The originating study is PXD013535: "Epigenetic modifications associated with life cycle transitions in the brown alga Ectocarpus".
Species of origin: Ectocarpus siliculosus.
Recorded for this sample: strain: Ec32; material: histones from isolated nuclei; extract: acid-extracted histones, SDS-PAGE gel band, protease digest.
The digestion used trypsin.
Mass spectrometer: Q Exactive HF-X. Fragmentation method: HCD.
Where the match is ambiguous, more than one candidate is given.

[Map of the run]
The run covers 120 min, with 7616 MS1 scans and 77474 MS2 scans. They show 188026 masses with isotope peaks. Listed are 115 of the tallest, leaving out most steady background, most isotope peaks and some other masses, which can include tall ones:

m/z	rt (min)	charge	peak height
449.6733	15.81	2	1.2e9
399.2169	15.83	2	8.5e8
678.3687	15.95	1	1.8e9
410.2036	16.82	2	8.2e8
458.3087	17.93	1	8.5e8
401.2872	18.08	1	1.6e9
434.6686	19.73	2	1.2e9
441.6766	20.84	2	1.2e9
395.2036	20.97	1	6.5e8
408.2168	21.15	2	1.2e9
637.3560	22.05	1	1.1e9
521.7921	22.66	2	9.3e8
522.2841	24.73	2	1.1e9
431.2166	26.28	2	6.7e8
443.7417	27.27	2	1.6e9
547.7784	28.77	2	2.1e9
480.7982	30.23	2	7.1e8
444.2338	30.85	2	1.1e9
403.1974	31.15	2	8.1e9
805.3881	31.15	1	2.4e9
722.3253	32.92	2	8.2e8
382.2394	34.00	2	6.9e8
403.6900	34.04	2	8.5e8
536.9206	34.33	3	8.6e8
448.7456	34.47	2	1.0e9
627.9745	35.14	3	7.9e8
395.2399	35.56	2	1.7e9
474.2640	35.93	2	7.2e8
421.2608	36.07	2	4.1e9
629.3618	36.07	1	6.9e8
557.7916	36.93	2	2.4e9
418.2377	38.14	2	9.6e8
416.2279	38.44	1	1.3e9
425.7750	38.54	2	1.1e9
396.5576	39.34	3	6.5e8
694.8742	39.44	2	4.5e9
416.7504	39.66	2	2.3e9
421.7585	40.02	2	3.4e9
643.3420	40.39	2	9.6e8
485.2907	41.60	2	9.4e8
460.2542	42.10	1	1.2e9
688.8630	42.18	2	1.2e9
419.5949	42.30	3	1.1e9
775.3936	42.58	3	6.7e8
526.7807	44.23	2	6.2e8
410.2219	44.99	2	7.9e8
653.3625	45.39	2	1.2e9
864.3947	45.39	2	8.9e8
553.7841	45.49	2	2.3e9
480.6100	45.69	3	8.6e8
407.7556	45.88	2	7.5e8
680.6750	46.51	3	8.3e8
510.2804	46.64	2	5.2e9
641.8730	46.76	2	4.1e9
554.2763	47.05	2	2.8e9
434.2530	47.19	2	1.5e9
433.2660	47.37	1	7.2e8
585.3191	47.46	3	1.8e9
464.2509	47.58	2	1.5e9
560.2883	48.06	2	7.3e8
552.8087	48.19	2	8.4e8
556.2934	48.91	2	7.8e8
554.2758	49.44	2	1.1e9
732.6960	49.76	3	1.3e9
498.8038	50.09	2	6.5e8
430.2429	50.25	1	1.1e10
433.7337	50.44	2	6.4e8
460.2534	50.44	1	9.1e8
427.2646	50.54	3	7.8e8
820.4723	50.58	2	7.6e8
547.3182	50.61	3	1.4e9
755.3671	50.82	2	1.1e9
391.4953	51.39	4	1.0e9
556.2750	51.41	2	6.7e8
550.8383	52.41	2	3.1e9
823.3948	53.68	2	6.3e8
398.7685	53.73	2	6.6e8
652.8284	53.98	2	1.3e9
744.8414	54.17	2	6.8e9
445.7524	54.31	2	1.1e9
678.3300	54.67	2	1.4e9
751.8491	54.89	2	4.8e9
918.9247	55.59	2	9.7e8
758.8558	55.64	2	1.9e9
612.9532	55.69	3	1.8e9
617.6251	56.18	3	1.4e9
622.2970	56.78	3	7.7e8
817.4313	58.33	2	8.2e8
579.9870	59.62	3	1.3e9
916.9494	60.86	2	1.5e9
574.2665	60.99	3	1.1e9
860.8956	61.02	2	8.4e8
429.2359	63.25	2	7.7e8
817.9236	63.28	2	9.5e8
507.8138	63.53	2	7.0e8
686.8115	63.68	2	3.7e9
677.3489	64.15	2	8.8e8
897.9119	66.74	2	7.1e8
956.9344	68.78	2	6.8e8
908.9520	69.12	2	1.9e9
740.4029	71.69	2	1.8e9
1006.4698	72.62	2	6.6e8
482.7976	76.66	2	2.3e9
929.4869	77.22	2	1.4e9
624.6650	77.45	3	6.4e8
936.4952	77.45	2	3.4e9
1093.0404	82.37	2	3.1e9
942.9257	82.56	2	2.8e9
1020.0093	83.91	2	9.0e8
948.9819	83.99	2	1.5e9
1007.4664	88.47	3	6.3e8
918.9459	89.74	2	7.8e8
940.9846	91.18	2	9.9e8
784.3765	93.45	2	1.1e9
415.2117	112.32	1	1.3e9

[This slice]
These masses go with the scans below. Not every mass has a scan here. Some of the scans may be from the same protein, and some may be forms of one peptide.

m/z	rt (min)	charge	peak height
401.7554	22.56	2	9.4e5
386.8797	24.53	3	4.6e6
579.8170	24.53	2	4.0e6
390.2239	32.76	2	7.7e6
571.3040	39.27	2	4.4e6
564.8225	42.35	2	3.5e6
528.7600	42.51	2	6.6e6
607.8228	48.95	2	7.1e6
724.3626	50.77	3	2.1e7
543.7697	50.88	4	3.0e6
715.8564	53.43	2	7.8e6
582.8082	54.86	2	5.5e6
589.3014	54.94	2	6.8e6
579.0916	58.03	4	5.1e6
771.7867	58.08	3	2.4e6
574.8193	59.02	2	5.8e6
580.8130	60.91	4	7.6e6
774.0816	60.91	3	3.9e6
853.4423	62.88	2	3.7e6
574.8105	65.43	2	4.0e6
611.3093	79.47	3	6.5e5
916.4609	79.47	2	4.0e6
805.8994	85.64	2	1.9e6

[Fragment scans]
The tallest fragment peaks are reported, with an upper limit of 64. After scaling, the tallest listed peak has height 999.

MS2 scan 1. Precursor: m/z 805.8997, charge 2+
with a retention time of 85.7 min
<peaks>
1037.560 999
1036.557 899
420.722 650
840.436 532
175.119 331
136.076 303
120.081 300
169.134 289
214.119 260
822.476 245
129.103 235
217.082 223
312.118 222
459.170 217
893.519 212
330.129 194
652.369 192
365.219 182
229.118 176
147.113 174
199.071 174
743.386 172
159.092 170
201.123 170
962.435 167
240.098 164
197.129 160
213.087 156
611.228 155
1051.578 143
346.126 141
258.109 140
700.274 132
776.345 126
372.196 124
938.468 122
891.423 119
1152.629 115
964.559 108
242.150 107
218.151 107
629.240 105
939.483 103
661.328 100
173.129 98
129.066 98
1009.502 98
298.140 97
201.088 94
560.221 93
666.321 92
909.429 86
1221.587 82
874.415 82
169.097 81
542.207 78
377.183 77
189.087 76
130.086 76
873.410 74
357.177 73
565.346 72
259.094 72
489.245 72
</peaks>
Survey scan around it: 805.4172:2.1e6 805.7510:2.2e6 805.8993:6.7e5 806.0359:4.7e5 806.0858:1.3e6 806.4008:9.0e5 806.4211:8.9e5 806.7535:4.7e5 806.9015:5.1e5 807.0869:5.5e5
Ion assignments: 147.113 = y1 +K | 218.151 = y2 +A | 365.219 = y3 +F | 652.369 = y6 +SSL | 822.476 = y8 +GI | 893.519 = y9 +A | 964.559 = y10 +A | 1051.578 = y11 +S | 1152.629 = y12 +T | 201.088 = b2 +[+42.0106]-AS | 330.129 = b3 +E | 459.170 = b4 +E | 560.221 = b5 +T | 129.103 = y1-18 | 130.086 = y1-17 | 201.123 = y2-17 | 312.118 = b3-18 | 542.207 = b5-18 | 629.240 = b6-18 | 700.274 = b7-18 | 242.150 = int AGI | 346.126 = int SEE | 120.081 = immonium F
Peptide call: [+42.0106]-ASEETSAAGISSLFAK, probability 0.99
From: Uncharacterized protein (Esi_0444_0011, D7G1A8)
Likely co-fragmented peptide: VNYSTTGSVVEQLPVPPAVWDR, 3+, precursor 805.42. Ions: 175.119 = y1 | 214.119 = b2 | 377.183 = b3 | 743.386 = y6 | 840.436 = y7 | 909.429 = b9 | 1036.557 = y9

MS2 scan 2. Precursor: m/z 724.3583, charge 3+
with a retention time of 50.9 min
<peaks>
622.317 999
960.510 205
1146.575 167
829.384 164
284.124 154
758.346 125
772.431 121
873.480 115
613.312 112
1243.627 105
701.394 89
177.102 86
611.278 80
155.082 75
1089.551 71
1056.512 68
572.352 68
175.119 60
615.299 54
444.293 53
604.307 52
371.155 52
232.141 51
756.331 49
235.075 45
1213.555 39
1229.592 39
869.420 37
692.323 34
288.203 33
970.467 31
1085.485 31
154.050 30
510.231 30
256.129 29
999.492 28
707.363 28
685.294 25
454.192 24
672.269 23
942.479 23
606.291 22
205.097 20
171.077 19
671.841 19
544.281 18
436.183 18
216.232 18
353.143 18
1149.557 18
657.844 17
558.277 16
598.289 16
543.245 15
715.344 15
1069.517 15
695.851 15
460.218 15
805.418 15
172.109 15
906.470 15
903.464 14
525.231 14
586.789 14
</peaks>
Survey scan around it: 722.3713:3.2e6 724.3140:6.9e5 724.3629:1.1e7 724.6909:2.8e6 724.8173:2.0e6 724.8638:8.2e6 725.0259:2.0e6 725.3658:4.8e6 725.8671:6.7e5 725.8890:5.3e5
Ion assignments: 175.119 = y1 +R | 232.141 = y2 +G | 510.231 = y4 +YD | 611.278 = y5 +T | 758.346 = y6 +F | 829.384 = y7 +A | 999.492 = y9 +GI | 1056.512 = y10 +G | 558.277 = b10^2 | 586.789 = b11^2 +G | 1229.592 = b12 +G | 615.299 = b12^2 | 671.841 = b13^2 +I | 707.363 = b14^2 +A | 970.467 = b18^2 | 606.291 = b12-18^2
Peptide call: FKEQHSASSLGGIAFTYDGR, probability 0.90
From: Argonaute 1 (AGO1, D7FQK3)
Likely co-fragmented peptide: SM[+15.9949]QDTLADM[+15.9949]FTR, 2+, precursor 724.31. Ions: 235.075 = b2 | 685.294 = y5 | 756.331 = y6 | 869.420 = y7 | 1213.555 = y10

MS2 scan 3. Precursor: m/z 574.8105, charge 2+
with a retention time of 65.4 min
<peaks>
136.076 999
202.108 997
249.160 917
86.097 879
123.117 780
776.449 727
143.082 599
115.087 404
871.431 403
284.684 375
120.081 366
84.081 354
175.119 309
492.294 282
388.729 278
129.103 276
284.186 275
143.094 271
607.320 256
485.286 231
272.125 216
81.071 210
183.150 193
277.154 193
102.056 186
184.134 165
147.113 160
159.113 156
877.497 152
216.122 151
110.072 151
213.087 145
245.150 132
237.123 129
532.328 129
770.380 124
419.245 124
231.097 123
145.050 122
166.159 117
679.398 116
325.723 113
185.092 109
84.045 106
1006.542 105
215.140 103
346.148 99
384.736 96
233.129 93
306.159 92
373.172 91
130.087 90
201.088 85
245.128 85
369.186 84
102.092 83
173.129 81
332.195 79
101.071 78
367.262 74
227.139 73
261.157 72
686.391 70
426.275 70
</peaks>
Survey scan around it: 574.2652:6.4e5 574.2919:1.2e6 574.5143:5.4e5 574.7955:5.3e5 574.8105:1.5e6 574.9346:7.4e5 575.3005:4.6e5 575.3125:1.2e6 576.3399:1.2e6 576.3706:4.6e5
Ion assignments: 175.119 = y1 +R | 306.159 = y2 +M | 419.245 = y3 +I | 532.328 = y4 +I | 679.398 = y5 +F | 776.449 = y6 +P | 388.729 = y6^2 | 877.497 = y7 +T | 1006.542 = y8 +E | 143.082 = b2 +AA | 272.125 = b3 +E | 373.172 = b4 +T | 115.087 = a2 | 84.045 = immonium E-18 | 86.097 = immonium L/I | 102.056 = immonium E | 120.081 = immonium F
Peptide call: AAETPFIIMR, probability 0.99
From: Similar to intersectin 2 (Esi_0077_0075, D8LSX2)

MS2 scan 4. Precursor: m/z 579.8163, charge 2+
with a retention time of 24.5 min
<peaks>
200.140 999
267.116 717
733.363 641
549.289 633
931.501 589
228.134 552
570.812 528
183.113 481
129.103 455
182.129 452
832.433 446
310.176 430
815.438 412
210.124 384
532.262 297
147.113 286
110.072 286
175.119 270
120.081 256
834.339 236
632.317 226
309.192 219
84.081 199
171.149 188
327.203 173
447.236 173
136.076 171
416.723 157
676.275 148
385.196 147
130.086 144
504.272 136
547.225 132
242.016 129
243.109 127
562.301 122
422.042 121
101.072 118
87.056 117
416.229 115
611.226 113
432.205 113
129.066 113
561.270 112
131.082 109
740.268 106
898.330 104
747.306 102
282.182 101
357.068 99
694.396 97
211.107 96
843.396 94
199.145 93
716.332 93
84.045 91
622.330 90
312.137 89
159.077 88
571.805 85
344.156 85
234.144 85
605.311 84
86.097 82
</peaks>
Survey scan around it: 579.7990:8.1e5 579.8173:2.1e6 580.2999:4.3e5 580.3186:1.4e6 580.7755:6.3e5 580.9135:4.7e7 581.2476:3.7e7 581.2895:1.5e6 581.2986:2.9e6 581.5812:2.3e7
Ion assignments: 147.113 = y1 +K | 310.176 = y2 +Y | 447.236 = y3 +H | 632.317 = y5 +AN | 733.363 = y6 +T | 832.433 = y7 +V | 416.723 = y7^2 | 931.501 = y8 +V | 228.134 = b2 +QV | 327.203 = b3 +V | 129.103 = y1-18 | 130.086 = y1-17 | 716.332 = y6-17 | 210.124 = b2-18 | 211.107 = b2-17 | 309.192 = b3-18 | 694.396 = b7-18 | 416.229 = b8-18^2 | 101.072 = a1 | 200.140 = a2 | 570.812 = precursor-18^2 | 171.149 = int VV-28 | 199.145 = int VV | 84.045 = immonium Q-17 | 84.081 = immonium K-17 | 87.056 = immonium N | 110.072 = immonium H | 136.076 = immonium Y
Peptide call: QVVVTANHYK, probability 0.99
From: Argonaute 1 (AGO1, D7FQK3)

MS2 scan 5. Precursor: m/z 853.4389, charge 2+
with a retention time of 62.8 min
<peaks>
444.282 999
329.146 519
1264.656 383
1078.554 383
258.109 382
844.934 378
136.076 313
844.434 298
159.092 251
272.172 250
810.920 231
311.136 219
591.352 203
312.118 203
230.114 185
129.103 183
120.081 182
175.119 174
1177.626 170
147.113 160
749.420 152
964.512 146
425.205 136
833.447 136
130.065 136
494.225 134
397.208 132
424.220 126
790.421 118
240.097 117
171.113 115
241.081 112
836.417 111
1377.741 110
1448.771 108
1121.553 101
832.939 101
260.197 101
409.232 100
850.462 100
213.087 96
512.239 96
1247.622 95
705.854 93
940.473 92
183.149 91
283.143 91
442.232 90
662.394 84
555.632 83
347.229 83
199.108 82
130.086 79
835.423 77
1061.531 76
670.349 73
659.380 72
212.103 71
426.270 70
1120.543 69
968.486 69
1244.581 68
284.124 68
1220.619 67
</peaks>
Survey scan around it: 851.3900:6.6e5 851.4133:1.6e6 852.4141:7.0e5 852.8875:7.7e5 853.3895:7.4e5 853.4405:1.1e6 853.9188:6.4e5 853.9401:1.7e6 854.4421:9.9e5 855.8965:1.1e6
Ion assignments: 147.113 = y1 +K | 260.197 = y2 +L | 347.229 = y3 +S | 444.282 = y4 +P | 591.352 = y5 +F | 662.394 = y6 +A | 749.420 = y7 +S | 850.462 = y8 +T | 964.512 = y9 +N | 1078.554 = y10 +N | 1177.626 = y11 +V | 1264.656 = y12 +S | 1377.741 = y13 +L | 1448.771 = y14 +A | 258.109 = b2 +QE | 329.146 = b3 +A | 442.232 = b4 +L | 129.103 = y1-18 | 130.086 = y1-17 | 426.270 = y4-18 | 833.447 = y8-17 | 1061.531 = y10-17 | 1247.622 = y12-17 | 240.097 = b2-18 | 241.081 = b2-17 | 311.136 = b3-18 | 312.118 = b3-17 | 424.220 = b4-18 | 425.205 = b4-17 | 512.239 = b5-17 | 230.114 = a2 | 844.434 = precursor-18^2 | 844.934 = precursor-17^2 | 120.081 = immonium F
Peptide call: QEALSVNNTSAFPSLK, probability 0.99
From: Uncharacterized protein (Esi_0444_0011, D7G1A8)

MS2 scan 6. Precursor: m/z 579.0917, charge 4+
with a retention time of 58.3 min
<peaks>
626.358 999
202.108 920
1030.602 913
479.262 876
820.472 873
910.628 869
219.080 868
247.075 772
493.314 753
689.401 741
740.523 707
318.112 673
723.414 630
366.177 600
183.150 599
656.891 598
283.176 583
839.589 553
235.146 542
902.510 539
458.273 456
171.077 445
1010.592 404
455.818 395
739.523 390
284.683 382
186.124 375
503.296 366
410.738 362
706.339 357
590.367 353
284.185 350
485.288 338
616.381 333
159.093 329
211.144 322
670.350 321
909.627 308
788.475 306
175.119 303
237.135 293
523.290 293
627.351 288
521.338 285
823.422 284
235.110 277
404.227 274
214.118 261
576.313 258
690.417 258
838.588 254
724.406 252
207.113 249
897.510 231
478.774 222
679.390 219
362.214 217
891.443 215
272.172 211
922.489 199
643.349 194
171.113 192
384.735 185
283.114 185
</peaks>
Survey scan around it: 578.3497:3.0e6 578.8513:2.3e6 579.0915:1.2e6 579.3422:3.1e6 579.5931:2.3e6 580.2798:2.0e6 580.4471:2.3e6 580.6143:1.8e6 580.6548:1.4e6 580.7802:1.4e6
Ion assignments: 175.119 = y1 +R | 458.273 = y4 +PVS | 626.358 = y6 +PA | 723.414 = y7 +P | 362.214 = y7^2 | 820.472 = y8 +P | 410.738 = y8^2 | 1030.602 = y10 +PL | 656.891 = y13^2 +PGK | 237.135 = b2 +VH | 366.177 = b3 +E | 479.262 = b4 +I | 576.313 = b5 +P | 689.401 = b6 +I | 788.475 = b7 +V | 902.510 = b8 +N | 283.176 = int PGK | 493.314 = int PGKPL | 590.367 = int PGKPLP
Peptide call: VHEIPIVNVPGKPLPPPAPVSR, probability 0.99
From: Argonaute 1 (AGO1, D7FQK3)
Likely co-fragmented peptide: DMAVIRPLLK, 2+, precursor 578.35. Ions: 247.075 = b2 | 318.112 = b3 | 739.523 = y6 | 838.588 = y7 | 909.627 = y8

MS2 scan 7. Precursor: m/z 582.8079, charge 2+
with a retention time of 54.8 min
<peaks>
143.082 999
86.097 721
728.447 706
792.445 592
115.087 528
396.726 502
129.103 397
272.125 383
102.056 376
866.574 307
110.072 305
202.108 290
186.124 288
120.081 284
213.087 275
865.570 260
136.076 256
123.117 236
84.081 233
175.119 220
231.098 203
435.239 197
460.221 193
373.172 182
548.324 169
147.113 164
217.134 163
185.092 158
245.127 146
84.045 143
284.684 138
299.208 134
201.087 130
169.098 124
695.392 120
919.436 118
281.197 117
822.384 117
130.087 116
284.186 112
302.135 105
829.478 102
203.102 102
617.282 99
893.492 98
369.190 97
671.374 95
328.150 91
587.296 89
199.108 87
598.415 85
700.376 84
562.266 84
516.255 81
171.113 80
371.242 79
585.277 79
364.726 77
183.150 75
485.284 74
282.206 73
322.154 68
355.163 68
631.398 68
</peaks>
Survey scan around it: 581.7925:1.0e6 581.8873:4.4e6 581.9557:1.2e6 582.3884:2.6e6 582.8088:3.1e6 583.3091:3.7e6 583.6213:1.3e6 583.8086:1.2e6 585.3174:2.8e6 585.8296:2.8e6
Compared with scan 3, this peptide measures about 15.99 Da heavier. Shared peaks include scan 3's b2, b3, b4 and y1. Moved by the same mass: that scan's y2 to 322.154, y3 to 435.239, y4 to 548.324, y5 to 695.392, y6 to 792.445.
Ion assignments: 175.119 = y1 +R | 322.154 = y2 +M[+15.9949] | 435.239 = y3 +I | 548.324 = y4 +I | 695.392 = y5 +F | 792.445 = y6 +P | 396.726 = y6^2 | 893.492 = y7 +T | 143.082 = b2 +AA | 272.125 = b3 +E | 373.172 = b4 +T | 371.242 = y3-64 | 728.447 = y6-64 | 364.726 = y6-64^2 | 355.163 = b4-18 | 115.087 = a2 | 302.135 = int AET | 328.150 = int ETP | 84.045 = immonium E-18 | 86.097 = immonium L/I | 102.056 = immonium E | 120.081 = immonium F
Peptide call: AAETPFIIM[+15.9949]R, probability 0.99
From: Similar to intersectin 2 (Esi_0077_0075, D8LSX2)

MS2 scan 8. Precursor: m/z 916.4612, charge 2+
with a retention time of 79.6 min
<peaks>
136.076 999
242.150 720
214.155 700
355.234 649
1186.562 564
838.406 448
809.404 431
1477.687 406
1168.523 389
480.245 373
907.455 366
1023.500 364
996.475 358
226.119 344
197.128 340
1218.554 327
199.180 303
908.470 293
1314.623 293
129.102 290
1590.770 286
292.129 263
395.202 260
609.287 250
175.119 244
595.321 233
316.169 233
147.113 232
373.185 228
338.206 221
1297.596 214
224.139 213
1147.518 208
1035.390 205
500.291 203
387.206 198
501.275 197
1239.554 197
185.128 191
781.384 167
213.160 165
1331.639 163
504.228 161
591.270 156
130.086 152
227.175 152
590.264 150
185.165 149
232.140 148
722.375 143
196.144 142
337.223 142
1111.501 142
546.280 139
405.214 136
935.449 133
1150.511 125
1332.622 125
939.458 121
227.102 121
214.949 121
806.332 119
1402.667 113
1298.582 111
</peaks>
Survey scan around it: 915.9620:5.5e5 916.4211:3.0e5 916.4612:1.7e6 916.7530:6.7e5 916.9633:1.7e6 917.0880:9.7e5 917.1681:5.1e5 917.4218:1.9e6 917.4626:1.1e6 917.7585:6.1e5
Ion assignments: 147.113 = y1 +K | 480.245 = y4 +GFE | 609.287 = y5 +E | 722.375 = y6 +L | 908.470 = y8 +VS | 1186.562 = y10 +YD | 1314.623 = y11 +Q | 1477.687 = y12 +Y | 1590.770 = y13 +L | 242.150 = b2 +QL | 355.234 = b3 +L | 129.102 = y1-18 | 130.086 = y1-17 | 405.214 = y3-18 | 1297.596 = y11-17 | 224.139 = b2-18 | 337.223 = b3-18 | 338.206 = b3-17 | 500.291 = b4-18 | 501.275 = b4-17 | 214.155 = a2 | 907.455 = precursor-18^2 | 199.180 = int LL-28 | 227.175 = int LL | 292.129 = int YQ | 136.076 = immonium Y
Peptide call: QLLYQYDVSLEGFEK, probability 0.99
From: Argonaute 1 (AGO1, D7FQK3)

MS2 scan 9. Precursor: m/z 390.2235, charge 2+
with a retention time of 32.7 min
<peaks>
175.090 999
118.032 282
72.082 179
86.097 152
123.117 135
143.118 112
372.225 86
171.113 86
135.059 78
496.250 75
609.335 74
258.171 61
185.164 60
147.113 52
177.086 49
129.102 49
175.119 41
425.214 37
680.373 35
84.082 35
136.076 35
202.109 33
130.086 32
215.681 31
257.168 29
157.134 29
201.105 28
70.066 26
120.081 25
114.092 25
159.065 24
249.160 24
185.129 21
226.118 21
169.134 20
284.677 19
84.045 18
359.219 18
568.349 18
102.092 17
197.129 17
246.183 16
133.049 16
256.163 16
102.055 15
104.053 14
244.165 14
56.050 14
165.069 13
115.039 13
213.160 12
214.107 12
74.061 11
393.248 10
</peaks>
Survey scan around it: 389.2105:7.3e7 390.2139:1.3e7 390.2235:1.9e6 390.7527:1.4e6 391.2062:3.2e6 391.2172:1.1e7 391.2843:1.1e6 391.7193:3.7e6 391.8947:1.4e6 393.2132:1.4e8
Ion assignments: 175.119 = y1 +R | 425.214 = y3 +SY | 496.250 = y4 +A | 609.335 = y5 +L | 680.373 = y6 +A | 171.113 = b2 +VA | 143.118 = a2 | 72.082 = immonium V | 86.097 = immonium L/I | 136.076 = immonium Y
Peptide call: VALASYR, probability 0.85
From: Similar to intersectin 2 (Esi_0077_0075, D8LSX2)

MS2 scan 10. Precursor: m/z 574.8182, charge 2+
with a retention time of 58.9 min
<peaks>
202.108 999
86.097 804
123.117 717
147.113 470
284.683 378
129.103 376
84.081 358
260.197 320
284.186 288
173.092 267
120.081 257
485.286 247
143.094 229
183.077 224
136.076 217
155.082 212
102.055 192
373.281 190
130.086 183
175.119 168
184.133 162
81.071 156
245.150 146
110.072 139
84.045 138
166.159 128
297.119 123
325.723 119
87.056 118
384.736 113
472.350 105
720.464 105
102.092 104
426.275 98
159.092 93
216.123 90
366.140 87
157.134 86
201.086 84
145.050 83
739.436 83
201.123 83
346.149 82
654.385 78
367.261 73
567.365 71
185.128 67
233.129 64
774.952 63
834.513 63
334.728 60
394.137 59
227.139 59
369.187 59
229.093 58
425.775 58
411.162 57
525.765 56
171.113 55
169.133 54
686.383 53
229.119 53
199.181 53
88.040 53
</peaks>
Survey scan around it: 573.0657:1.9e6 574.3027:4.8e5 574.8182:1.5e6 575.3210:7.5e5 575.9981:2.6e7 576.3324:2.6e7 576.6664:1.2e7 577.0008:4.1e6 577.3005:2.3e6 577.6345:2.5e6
Ion assignments: 147.113 = y1 +K | 260.197 = y2 +L | 373.281 = y3 +I | 472.350 = y4 +V | 720.464 = y6 +FT | 834.513 = y7 +N | 201.086 = b2 +EA | 129.103 = y1-18 | 130.086 = y1-17 | 183.077 = b2-18 | 297.119 = b3-18 | 411.162 = b4-18 | 102.055 = a1 | 173.092 = a2 | 84.045 = immonium E-18 | 84.081 = immonium K-17 | 86.097 = immonium L/I | 87.056 = immonium N | 120.081 = immonium F
Peptide call: EANNFTVILK, probability 0.98
From: Argonaute 1 (AGO1, D7FQK3)

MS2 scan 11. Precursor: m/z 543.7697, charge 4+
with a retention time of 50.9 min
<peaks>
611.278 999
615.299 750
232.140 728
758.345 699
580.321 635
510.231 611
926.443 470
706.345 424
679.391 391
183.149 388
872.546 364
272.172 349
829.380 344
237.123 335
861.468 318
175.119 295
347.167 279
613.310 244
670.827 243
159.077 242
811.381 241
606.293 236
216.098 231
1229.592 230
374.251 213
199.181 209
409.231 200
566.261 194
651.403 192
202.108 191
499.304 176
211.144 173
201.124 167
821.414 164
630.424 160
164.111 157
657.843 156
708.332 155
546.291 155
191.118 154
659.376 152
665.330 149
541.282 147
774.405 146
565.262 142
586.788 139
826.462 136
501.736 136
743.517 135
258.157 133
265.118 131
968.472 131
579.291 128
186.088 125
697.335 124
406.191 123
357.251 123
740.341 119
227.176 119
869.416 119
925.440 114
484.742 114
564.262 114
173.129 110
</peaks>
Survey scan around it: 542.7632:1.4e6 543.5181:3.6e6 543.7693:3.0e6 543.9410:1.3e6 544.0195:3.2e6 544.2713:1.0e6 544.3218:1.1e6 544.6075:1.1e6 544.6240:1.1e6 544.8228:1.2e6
Ion assignments: 175.119 = y1 +R | 232.140 = y2 +G | 347.167 = y3 +D | 510.231 = y4 +Y | 611.278 = y5 +T | 758.345 = y6 +F | 829.380 = y7 +A | 501.736 = b9^2 | 586.788 = b11^2 +LG | 1229.592 = b12 +G | 615.299 = b12^2 | 925.440 = y8-17 | 258.157 = b2-18 | 740.341 = b6-17 | 811.381 = b7-17 | 406.191 = b7-17^2 | 606.293 = b12-18^2 | 926.443 = y8-17 M+1
Peptide call: FKEQHSASSLGGIAFTYDGR isolated at M+1, probability 0.99
From: Argonaute 1 (AGO1, D7FQK3)

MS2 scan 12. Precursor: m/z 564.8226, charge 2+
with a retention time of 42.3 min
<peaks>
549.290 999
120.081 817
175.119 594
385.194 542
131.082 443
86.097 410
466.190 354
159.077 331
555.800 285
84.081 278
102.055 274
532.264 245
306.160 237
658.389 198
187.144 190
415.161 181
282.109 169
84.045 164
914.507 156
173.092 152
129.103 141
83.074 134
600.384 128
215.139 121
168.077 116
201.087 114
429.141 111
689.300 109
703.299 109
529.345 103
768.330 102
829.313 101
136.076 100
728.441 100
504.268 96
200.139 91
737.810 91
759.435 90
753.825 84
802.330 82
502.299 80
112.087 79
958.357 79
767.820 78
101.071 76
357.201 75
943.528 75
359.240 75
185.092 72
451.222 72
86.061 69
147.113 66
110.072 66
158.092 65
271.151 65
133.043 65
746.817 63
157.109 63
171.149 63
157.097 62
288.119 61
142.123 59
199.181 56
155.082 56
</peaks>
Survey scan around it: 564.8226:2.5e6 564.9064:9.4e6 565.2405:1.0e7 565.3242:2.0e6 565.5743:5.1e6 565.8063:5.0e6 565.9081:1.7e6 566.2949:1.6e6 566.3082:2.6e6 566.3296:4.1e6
Ion assignments: 175.119 = y1 +R | 359.240 = y3 +AL | 529.345 = y5 +AV | 600.384 = y6 +A | 728.441 = y7 +Q | 914.507 = y9 +GE | 215.139 = b2 +LT | 157.109 = y1-18 | 158.092 = y1-17 | 187.144 = a2 | 84.045 = immonium E-18 | 86.097 = immonium L/I | 101.071 = immonium Q | 102.055 = immonium E | 112.087 = immonium R-17
Peptide call: LTGEQAAVALR, probability 0.99
From: Similar to intersectin 2 (Esi_0077_0075, D8LSX2)

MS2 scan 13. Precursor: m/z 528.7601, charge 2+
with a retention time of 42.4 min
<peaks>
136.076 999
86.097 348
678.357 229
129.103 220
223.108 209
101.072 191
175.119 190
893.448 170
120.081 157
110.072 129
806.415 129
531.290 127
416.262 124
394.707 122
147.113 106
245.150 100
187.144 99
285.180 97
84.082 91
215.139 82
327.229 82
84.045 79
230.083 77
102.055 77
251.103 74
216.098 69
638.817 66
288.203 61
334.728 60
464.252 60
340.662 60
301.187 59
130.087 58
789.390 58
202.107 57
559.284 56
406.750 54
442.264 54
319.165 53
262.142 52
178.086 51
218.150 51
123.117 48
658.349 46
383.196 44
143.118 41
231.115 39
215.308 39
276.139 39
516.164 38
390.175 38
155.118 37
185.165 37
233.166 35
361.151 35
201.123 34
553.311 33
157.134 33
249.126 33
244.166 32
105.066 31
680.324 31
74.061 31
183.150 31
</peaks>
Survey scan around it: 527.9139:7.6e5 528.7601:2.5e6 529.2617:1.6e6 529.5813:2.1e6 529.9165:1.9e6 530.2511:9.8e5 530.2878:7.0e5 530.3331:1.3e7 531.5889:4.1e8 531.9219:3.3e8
Ion assignments: 175.119 = y1 +R | 288.203 = y2 +L | 416.262 = y3 +Q | 531.290 = y4 +D | 678.357 = y5 +F | 806.415 = y6 +Q | 893.448 = y7 +S | 251.103 = b2 +YS | 789.390 = y6-17 | 394.707 = y6-18^2 | 361.151 = b3-18 | 223.108 = a2 | 216.098 = int SQ | 84.045 = immonium Q-17 | 86.097 = immonium L/I | 101.072 = immonium Q | 120.081 = immonium F | 136.076 = immonium Y
Peptide call: YSQFDQLR, probability 0.99
From: Similar to intersectin 2 (Esi_0077_0075, D8LSX2)

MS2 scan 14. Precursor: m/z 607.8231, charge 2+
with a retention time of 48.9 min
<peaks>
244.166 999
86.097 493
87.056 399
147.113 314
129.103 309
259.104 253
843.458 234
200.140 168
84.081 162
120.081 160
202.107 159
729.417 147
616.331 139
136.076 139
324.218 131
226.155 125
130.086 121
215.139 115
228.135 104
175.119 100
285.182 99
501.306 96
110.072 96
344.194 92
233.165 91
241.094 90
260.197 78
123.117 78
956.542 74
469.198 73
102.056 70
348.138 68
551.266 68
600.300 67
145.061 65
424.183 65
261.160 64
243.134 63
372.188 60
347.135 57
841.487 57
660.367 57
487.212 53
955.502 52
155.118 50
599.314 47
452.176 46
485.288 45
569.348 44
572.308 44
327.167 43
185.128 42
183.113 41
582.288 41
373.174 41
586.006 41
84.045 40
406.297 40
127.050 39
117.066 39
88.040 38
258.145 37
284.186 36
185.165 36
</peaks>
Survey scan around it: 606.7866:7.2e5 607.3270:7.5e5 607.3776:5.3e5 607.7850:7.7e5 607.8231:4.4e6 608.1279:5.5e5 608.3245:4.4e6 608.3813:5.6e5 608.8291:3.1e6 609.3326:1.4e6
Ion assignments: 147.113 = y1 +K | 244.166 = y2 +P | 501.306 = y5 +SGI | 616.331 = y6 +D | 729.417 = y7 +L | 843.458 = y8 +N | 956.542 = y9 +L | 145.061 = b2 +GS | 259.104 = b3 +N | 372.188 = b4 +L | 599.314 = b6 +NL | 129.103 = y1-18 | 130.086 = y1-17 | 226.155 = y2-18 | 127.050 = b2-18 | 241.094 = b3-18 | 582.288 = b6-17 | 117.066 = a2 | 344.194 = a4 | 200.140 = int NL-28 | 228.135 = int NL | 258.145 = int SGI | 373.174 = int LDSG | 84.081 = immonium K-17 | 86.097 = immonium L/I | 87.056 = immonium N | 88.040 = immonium D
Peptide call: GSNLNLDSGIPK, probability 0.99
From: Uncharacterized protein (Esi_0444_0011, D7G1A8)

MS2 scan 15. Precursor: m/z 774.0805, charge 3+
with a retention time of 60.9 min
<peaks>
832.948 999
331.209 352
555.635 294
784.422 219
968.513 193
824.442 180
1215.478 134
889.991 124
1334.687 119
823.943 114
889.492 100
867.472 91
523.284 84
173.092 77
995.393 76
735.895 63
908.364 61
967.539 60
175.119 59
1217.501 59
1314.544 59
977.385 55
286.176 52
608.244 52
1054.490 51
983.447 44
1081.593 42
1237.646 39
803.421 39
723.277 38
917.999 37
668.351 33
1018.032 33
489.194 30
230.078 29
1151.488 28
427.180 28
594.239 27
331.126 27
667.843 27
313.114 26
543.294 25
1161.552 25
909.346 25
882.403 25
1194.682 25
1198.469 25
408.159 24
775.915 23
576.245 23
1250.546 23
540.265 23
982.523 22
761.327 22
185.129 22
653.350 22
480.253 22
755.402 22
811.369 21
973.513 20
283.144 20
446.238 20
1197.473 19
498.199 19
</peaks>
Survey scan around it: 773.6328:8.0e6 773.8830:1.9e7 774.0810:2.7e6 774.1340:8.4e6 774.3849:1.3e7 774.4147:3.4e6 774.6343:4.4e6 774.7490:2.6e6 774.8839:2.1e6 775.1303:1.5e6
Ion assignments: 968.513 = y8 | 1081.593 = y9 +L | 1194.682 = y10 +I | 867.472 = y15^2 | 917.999 = y16^2 +T | 982.523 = y17^2 +E | 1018.032 = y18^2 +A | 173.092 = b2 +TA | 286.176 = b3 +L | 973.513 = y17-18^2
Peptide call: TALAETPVDDIILPHRPNYGK, probability 0.90
From: Argonaute 1 (AGO1, D7FQK3)

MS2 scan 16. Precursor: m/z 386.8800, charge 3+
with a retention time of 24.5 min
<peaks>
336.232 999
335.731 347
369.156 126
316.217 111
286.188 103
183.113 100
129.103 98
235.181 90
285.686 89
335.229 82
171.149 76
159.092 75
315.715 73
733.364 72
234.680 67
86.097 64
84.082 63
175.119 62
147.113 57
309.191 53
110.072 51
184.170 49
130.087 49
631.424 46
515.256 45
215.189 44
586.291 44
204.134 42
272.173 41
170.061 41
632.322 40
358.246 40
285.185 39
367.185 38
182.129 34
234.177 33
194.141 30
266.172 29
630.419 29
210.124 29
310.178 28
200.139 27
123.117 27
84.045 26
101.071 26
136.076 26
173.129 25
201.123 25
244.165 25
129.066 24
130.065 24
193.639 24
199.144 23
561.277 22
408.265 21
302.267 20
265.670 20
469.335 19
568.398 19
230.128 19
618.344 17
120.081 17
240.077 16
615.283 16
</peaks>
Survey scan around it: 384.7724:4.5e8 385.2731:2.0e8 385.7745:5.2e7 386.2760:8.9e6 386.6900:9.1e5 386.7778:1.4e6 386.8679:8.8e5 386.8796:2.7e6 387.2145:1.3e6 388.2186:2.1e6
The same neutral mass as scan 4, at another charge and at about the same time. Recurring here: scan 4's y1, y2, y5 and y6.
Ion assignments: 147.113 = y1 +K | 310.178 = y2 +Y | 561.277 = y4 +NH | 632.322 = y5 +A | 733.364 = y6 +T | 367.185 = y6^2 | 129.103 = y1-18 | 130.087 = y1-17 | 615.283 = y5-17 | 210.124 = b2-18 | 309.191 = b3-18 | 408.265 = b4-18 | 101.071 = a1 | 200.139 = a2 | 84.045 = immonium Q-17 | 84.082 = immonium K-17 | 110.072 = immonium H | 136.076 = immonium Y
Peptide call: QVVVTANHYK, probability 0.90
From: Argonaute 1 (AGO1, D7FQK3)

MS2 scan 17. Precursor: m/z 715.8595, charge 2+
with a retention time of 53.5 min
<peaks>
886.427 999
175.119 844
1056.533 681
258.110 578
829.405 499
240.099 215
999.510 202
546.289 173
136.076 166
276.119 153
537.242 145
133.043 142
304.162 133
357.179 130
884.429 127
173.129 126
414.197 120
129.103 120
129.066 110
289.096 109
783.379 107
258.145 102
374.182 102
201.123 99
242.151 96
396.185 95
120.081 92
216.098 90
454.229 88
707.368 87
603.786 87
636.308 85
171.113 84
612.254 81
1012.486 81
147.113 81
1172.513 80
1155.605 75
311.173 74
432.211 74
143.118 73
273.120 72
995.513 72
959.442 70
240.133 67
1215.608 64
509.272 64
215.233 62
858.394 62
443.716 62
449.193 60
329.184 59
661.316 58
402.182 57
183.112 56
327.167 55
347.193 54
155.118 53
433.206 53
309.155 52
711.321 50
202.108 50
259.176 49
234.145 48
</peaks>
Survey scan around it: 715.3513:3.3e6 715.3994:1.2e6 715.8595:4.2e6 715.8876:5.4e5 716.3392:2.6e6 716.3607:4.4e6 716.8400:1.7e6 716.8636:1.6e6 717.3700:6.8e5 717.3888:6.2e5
Ion assignments: 175.119 = y1 +R | 304.162 = y2 +E | 433.206 = y3 +E | 546.289 = y4 +L | 661.316 = y5 +D | 829.405 = y7 +PA | 886.427 = y8 +G | 443.716 = y8^2 | 999.510 = y9 +L | 1056.533 = y10 +G | 1155.605 = y11 +V | 276.119 = b3 +SST | 432.211 = b5 +VG | 258.110 = b3-18 | 357.179 = b4-18 | 414.197 = b5-18 | 143.118 = int GL-28 | 171.113 = int GL | 173.129 = int TV-28 | 183.112 = int TV-18 | 201.123 = int TV | 240.133 = int TVG-18 | 258.145 = int TVG
Peptide call: SSTVGLGPADLEER, probability 0.99
From: Similar to intersectin 2 (Esi_0077_0075, D8LSX2)

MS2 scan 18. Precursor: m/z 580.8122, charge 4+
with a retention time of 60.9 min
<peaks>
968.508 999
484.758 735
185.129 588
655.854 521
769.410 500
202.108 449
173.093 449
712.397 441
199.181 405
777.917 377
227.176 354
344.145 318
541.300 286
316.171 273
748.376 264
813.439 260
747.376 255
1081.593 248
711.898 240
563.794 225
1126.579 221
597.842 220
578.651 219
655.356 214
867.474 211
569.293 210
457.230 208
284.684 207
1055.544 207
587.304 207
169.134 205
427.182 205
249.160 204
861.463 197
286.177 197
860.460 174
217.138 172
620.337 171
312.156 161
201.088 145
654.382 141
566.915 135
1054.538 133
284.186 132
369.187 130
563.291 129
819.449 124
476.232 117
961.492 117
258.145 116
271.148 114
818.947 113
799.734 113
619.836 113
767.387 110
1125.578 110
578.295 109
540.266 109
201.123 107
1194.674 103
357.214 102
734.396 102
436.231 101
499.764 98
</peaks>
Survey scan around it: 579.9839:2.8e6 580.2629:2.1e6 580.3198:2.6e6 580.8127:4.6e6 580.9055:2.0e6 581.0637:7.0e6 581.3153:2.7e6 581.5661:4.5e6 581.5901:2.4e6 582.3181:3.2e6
Same neutral mass as scan 15, at another charge and at about the same time. Recurring here: scan 15's b2, b3, y8, y9, y10 and y15^2.
Ion assignments: 578.295 = y5 | 734.396 = y6 +R | 436.231 = y7^2 +H | 968.508 = y8 +P | 484.758 = y8^2 | 1081.593 = y9 +L | 541.300 = y9^2 | 1194.674 = y10 +I | 597.842 = y10^2 | 654.382 = y11^2 +I | 711.898 = y12^2 +D | 769.410 = y13^2 +D | 818.947 = y14^2 +V | 867.474 = y15^2 +P | 578.651 = y15^3 | 173.093 = b2 +TA | 286.177 = b3 +L | 357.214 = b4 +A | 587.304 = b6 +ET | 569.293 = b6-18 | 312.156 = int PVD | 344.145 = int DDI | 427.182 = int PVDD | 457.230 = int DDII | 540.266 = int PVDDI | 819.449 = y14^2 M+1
Peptide call: TALAETPVDDIILPHRPNYGK, probability 0.99
From: Argonaute 1 (AGO1, D7FQK3)
Likely co-fragmented peptide: IAMLAIAGHLTQQNTR, 3+, precursor 579.99. Ions: 185.129 = b2 | 316.171 = b3 | 747.376 = y6 | 860.460 = y7 | 1054.538 = y9 | 1125.578 = y10

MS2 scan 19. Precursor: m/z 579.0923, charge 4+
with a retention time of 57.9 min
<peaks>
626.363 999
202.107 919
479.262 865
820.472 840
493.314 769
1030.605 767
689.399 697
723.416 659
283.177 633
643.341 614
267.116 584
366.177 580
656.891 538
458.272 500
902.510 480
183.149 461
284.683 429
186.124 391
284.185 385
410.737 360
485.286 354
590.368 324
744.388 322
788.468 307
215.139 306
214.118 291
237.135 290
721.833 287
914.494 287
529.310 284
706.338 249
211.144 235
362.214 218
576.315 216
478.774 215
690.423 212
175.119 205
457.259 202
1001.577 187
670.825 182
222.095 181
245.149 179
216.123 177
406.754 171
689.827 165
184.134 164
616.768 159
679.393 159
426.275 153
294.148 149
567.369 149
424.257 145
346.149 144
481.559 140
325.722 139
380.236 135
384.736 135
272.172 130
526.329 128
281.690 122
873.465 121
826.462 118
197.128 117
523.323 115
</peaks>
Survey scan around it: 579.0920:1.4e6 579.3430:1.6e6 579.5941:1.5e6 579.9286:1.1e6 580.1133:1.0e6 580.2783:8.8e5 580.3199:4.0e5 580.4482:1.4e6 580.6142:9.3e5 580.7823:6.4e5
Same precursor as scan 6 and at about the same time. Recurring here: scan 6's y4, y6, y7, y7^2, y8, y8^2, y10 and y13^2.
Ion assignments: 175.119 = y1 +R | 458.272 = y4 +PVS | 529.310 = y5 +A | 626.363 = y6 +P | 723.416 = y7 +P | 362.214 = y7^2 | 820.472 = y8 +P | 410.737 = y8^2 | 1030.605 = y10 +PL | 656.891 = y13^2 +PGK | 237.135 = b2 +VH | 366.177 = b3 +E | 479.262 = b4 +I | 576.315 = b5 +P | 689.399 = b6 +I | 788.468 = b7 +V | 902.510 = b8 +N | 1001.577 = b9 +V | 183.149 = int IP-28 | 186.124 = int GK | 197.128 = int VP | 211.144 = int IP | 214.118 = int VN | 283.177 = int PGK | 424.257 = int PIVN | 426.275 = int IVNV | 493.314 = int PGKPL | 523.323 = int PIVNV | 590.368 = int PGKPLP
Peptide call: VHEIPIVNVPGKPLPPPAPVSR, probability 0.99
From: Argonaute 1 (AGO1, D7FQK3)

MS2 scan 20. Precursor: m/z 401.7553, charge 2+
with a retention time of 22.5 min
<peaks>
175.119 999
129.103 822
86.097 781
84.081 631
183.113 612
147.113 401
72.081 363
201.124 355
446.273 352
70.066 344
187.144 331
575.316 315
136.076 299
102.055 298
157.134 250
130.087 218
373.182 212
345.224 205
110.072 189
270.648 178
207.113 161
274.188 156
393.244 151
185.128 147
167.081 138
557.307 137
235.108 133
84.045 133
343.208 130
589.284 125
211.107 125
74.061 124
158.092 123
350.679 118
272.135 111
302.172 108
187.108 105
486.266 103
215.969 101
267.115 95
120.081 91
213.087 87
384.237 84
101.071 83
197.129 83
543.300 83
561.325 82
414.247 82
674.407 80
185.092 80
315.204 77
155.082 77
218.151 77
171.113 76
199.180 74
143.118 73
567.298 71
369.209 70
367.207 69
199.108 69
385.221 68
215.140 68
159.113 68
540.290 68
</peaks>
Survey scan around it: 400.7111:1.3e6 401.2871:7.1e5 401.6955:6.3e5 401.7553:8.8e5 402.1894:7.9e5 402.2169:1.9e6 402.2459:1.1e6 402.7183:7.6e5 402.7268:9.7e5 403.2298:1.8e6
Ion assignments: 147.113 = y1 +K | 561.325 = y5 | 674.407 = y6 +L | 129.103 = y1-18 | 130.087 = y1-17 | 393.244 = precursor-17^2 | 74.061 = immonium T | 84.045 = immonium E-18 | 84.081 = immonium K-17 | 86.097 = immonium L/I | 102.055 = immonium E
Peptide call: KLETALK, probability 0.90
From: Argonaute 1 (AGO1, D7FQK3)

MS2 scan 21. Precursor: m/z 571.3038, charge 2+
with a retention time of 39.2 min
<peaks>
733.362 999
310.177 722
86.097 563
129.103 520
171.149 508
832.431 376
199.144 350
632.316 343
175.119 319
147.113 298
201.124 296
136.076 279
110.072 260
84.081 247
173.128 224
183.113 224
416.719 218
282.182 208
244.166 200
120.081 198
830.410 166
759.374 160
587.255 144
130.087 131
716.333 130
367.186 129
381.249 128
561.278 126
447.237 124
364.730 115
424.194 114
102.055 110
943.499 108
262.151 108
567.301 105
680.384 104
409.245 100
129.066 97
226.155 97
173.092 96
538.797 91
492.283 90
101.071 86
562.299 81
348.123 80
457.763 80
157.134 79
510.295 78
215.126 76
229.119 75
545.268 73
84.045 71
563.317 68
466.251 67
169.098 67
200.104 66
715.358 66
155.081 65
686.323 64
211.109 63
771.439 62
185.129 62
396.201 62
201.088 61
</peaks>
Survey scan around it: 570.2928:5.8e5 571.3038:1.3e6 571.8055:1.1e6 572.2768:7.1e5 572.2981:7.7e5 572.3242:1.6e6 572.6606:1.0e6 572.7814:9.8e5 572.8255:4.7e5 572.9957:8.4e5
Relative to scan 4, this peptide measures about 17.02 Da lighter. Recurring here: scan 4's y1, y3, y5 and y6. Shifted by that mass: scan 4's b2 to 211.109, b3 to 310.177.
Ion assignments: 147.113 = y1 +K | 447.237 = y3 +HY | 561.278 = y4 +N | 632.316 = y5 +A | 733.362 = y6 +T | 367.186 = y6^2 | 466.251 = y8^2 +VV | 211.109 = b2 +[-17.0265]-QV | 310.177 = b3 +V | 409.245 = b4 +V | 510.295 = b5 +T | 832.431 = b8 +ANH | 416.719 = b8^2 | 129.103 = y1-18 | 130.087 = y1-17 | 715.358 = y6-18 | 716.333 = y6-17 | 492.283 = b5-18 | 563.317 = b6-18 | 84.045 = a1 | 183.113 = a2 | 282.182 = a3 | 381.249 = a4 | 562.299 = precursor-18^2 | 155.081 = int TA-18 | 171.149 = int VV-28 | 173.092 = int TA | 173.128 = int VT-28 | 199.144 = int VV | 201.124 = int VT | 424.194 = int TANH | 84.081 = immonium K-17 | 101.071 = immonium Q | 110.072 = immonium H | 136.076 = immonium Y
Peptide call: [-17.0265]-QVVVTANHYK, probability 0.99
From: Argonaute 1 (AGO1, D7FQK3)

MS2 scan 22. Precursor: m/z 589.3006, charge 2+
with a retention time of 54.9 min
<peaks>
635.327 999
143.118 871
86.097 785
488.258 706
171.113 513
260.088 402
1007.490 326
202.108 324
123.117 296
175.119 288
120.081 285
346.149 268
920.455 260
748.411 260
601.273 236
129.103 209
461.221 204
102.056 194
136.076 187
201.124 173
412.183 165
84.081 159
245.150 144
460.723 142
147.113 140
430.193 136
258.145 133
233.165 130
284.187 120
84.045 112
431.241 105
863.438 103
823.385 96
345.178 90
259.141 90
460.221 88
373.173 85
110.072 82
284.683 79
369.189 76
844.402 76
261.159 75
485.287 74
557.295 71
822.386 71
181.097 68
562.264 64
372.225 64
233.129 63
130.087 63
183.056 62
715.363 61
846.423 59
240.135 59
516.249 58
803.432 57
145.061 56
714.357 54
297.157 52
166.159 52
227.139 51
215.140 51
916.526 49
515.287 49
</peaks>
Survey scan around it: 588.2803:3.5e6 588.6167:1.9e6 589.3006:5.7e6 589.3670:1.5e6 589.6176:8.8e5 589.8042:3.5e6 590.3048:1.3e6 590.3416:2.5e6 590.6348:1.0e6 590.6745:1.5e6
Ion assignments: 175.119 = y1 +R | 431.241 = y5 | 488.258 = y6 +G | 635.327 = y7 +F | 748.411 = y8 +I | 863.438 = y9 +D | 920.455 = y10 +G | 1007.490 = y11 +S | 171.113 = b2 +GL | 258.145 = b3 +S | 430.193 = b5 +GD | 240.135 = b3-18 | 297.157 = b4-18 | 412.183 = b5-18 | 143.118 = a2 | 145.061 = int SG | 201.124 = int LS | 233.165 = int IF-28 | 260.088 = int SGD | 261.159 = int IF | 373.173 = int LSGD | 86.097 = immonium L/I | 120.081 = immonium F
Peptide call: GLSGDIFGGGAAR, probability 0.99
From: Uncharacterized protein (Esi_0444_0011, D7G1A8)

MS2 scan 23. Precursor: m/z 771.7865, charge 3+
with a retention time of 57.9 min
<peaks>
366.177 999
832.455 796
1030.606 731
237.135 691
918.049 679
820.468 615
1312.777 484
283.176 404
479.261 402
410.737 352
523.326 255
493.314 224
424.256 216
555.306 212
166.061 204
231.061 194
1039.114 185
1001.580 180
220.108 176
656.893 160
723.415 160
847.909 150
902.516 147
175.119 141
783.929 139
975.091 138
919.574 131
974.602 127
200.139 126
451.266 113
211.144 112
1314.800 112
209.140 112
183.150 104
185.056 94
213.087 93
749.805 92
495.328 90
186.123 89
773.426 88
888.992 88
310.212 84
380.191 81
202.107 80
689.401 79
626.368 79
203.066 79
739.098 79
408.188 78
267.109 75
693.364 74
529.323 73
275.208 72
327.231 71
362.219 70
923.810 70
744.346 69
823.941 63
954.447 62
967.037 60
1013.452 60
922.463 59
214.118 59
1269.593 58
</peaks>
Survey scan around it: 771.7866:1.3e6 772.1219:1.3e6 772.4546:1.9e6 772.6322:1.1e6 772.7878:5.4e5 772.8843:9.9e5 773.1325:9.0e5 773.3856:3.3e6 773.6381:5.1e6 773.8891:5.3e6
Same neutral mass as scan 6, at another charge and at about the same time. Recurring here: scan 6's b8, y1, y6, y7, y8, y8^2, y10 and y13^2.
Ion assignments: 175.119 = y1 +R | 626.368 = y6 | 723.415 = y7 +P | 820.468 = y8 +P | 410.737 = y8^2 | 1030.606 = y10 +PL | 1312.777 = y13 +PGK | 656.893 = y13^2 | 918.049 = y18^2 | 974.602 = y19^2 +I | 1039.114 = y20^2 +E | 237.135 = b2 +VH | 366.177 = b3 +E | 479.261 = b4 +I | 689.401 = b6 +PI | 902.516 = b8 +VN | 1001.580 = b9 +V | 209.140 = a2 | 451.266 = a4 | 183.150 = int IP-28 | 186.123 = int GK | 211.144 = int IP | 214.118 = int VN | 267.109 = int HE | 283.176 = int PGK | 310.212 = int PIV | 380.191 = int HEI | 424.256 = int PIVN | 493.314 = int PGKPL | 523.326 = int PIVNV
Peptide call: VHEIPIVNVPGKPLPPPAPVSR, probability 0.99
From: Argonaute 1 (AGO1, D7FQK3)

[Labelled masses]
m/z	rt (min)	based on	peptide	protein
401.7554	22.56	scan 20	KLETALK	AGO1
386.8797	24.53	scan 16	QVVVTANHYK	AGO1
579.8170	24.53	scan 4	QVVVTANHYK	AGO1
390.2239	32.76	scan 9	VALASYR	Similar to intersectin 2 (D8LSX2)
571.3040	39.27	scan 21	[-17.0265]-QVVVTANHYK	AGO1
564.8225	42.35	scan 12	LTGEQAAVALR	Similar to intersectin 2 (D8LSX2)
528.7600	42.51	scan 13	YSQFDQLR	Similar to intersectin 2 (D8LSX2)
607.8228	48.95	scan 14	GSNLNLDSGIPK	Uncharacterized protein (D7G1A8)
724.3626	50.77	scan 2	FKEQHSASSLGGIAFTYDGR	AGO1
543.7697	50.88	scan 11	FKEQHSASSLGGIAFTYDGR isolated at M+1	AGO1
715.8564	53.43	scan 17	SSTVGLGPADLEER	Similar to intersectin 2 (D8LSX2)
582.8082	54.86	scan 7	AAETPFIIM[+15.9949]R	Similar to intersectin 2 (D8LSX2)
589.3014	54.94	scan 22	GLSGDIFGGGAAR	Uncharacterized protein (D7G1A8)
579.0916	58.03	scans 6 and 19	VHEIPIVNVPGKPLPPPAPVSR	AGO1
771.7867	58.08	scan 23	VHEIPIVNVPGKPLPPPAPVSR	AGO1
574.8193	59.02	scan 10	EANNFTVILK	AGO1
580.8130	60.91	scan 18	TALAETPVDDIILPHRPNYGK	AGO1
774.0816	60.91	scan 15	TALAETPVDDIILPHRPNYGK	AGO1
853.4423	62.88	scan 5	QEALSVNNTSAFPSLK	Uncharacterized protein (D7G1A8)
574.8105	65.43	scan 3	AAETPFIIMR	Similar to intersectin 2 (D8LSX2)
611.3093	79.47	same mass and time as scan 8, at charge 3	QLLYQYDVSLEGFEK	AGO1
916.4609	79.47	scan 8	QLLYQYDVSLEGFEK	AGO1
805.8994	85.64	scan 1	[+42.0106]-ASEETSAAGISSLFAK	Uncharacterized protein (D7G1A8)

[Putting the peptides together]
- Scans 1, 5, 14 and 22: 4 peptides of Uncharacterized protein (Esi_0444_0011, D7G1A8). These scans cover residues 2-17, 28-39, 141-153 and 175-190 of its 199 residues.
- Scans 2, 4, 6, 8, 10, 11, 15, 16, 18, 19, 20, 21 and 23: 7 peptides of Argonaute 1 (AGO1, D7FQK3). These scans cover residues 80-122, 126-135, 142-156, 171-190, 220-229 and 351-357 of its 966 residues.
- Scans 3, 7, 9, 12, 13 and 17: 5 peptides of Similar to intersectin 2 (Esi_0077_0075, D8LSX2). These scans cover residues 98-114, 141-148, 170-183 and 315-325 of its 397 residues.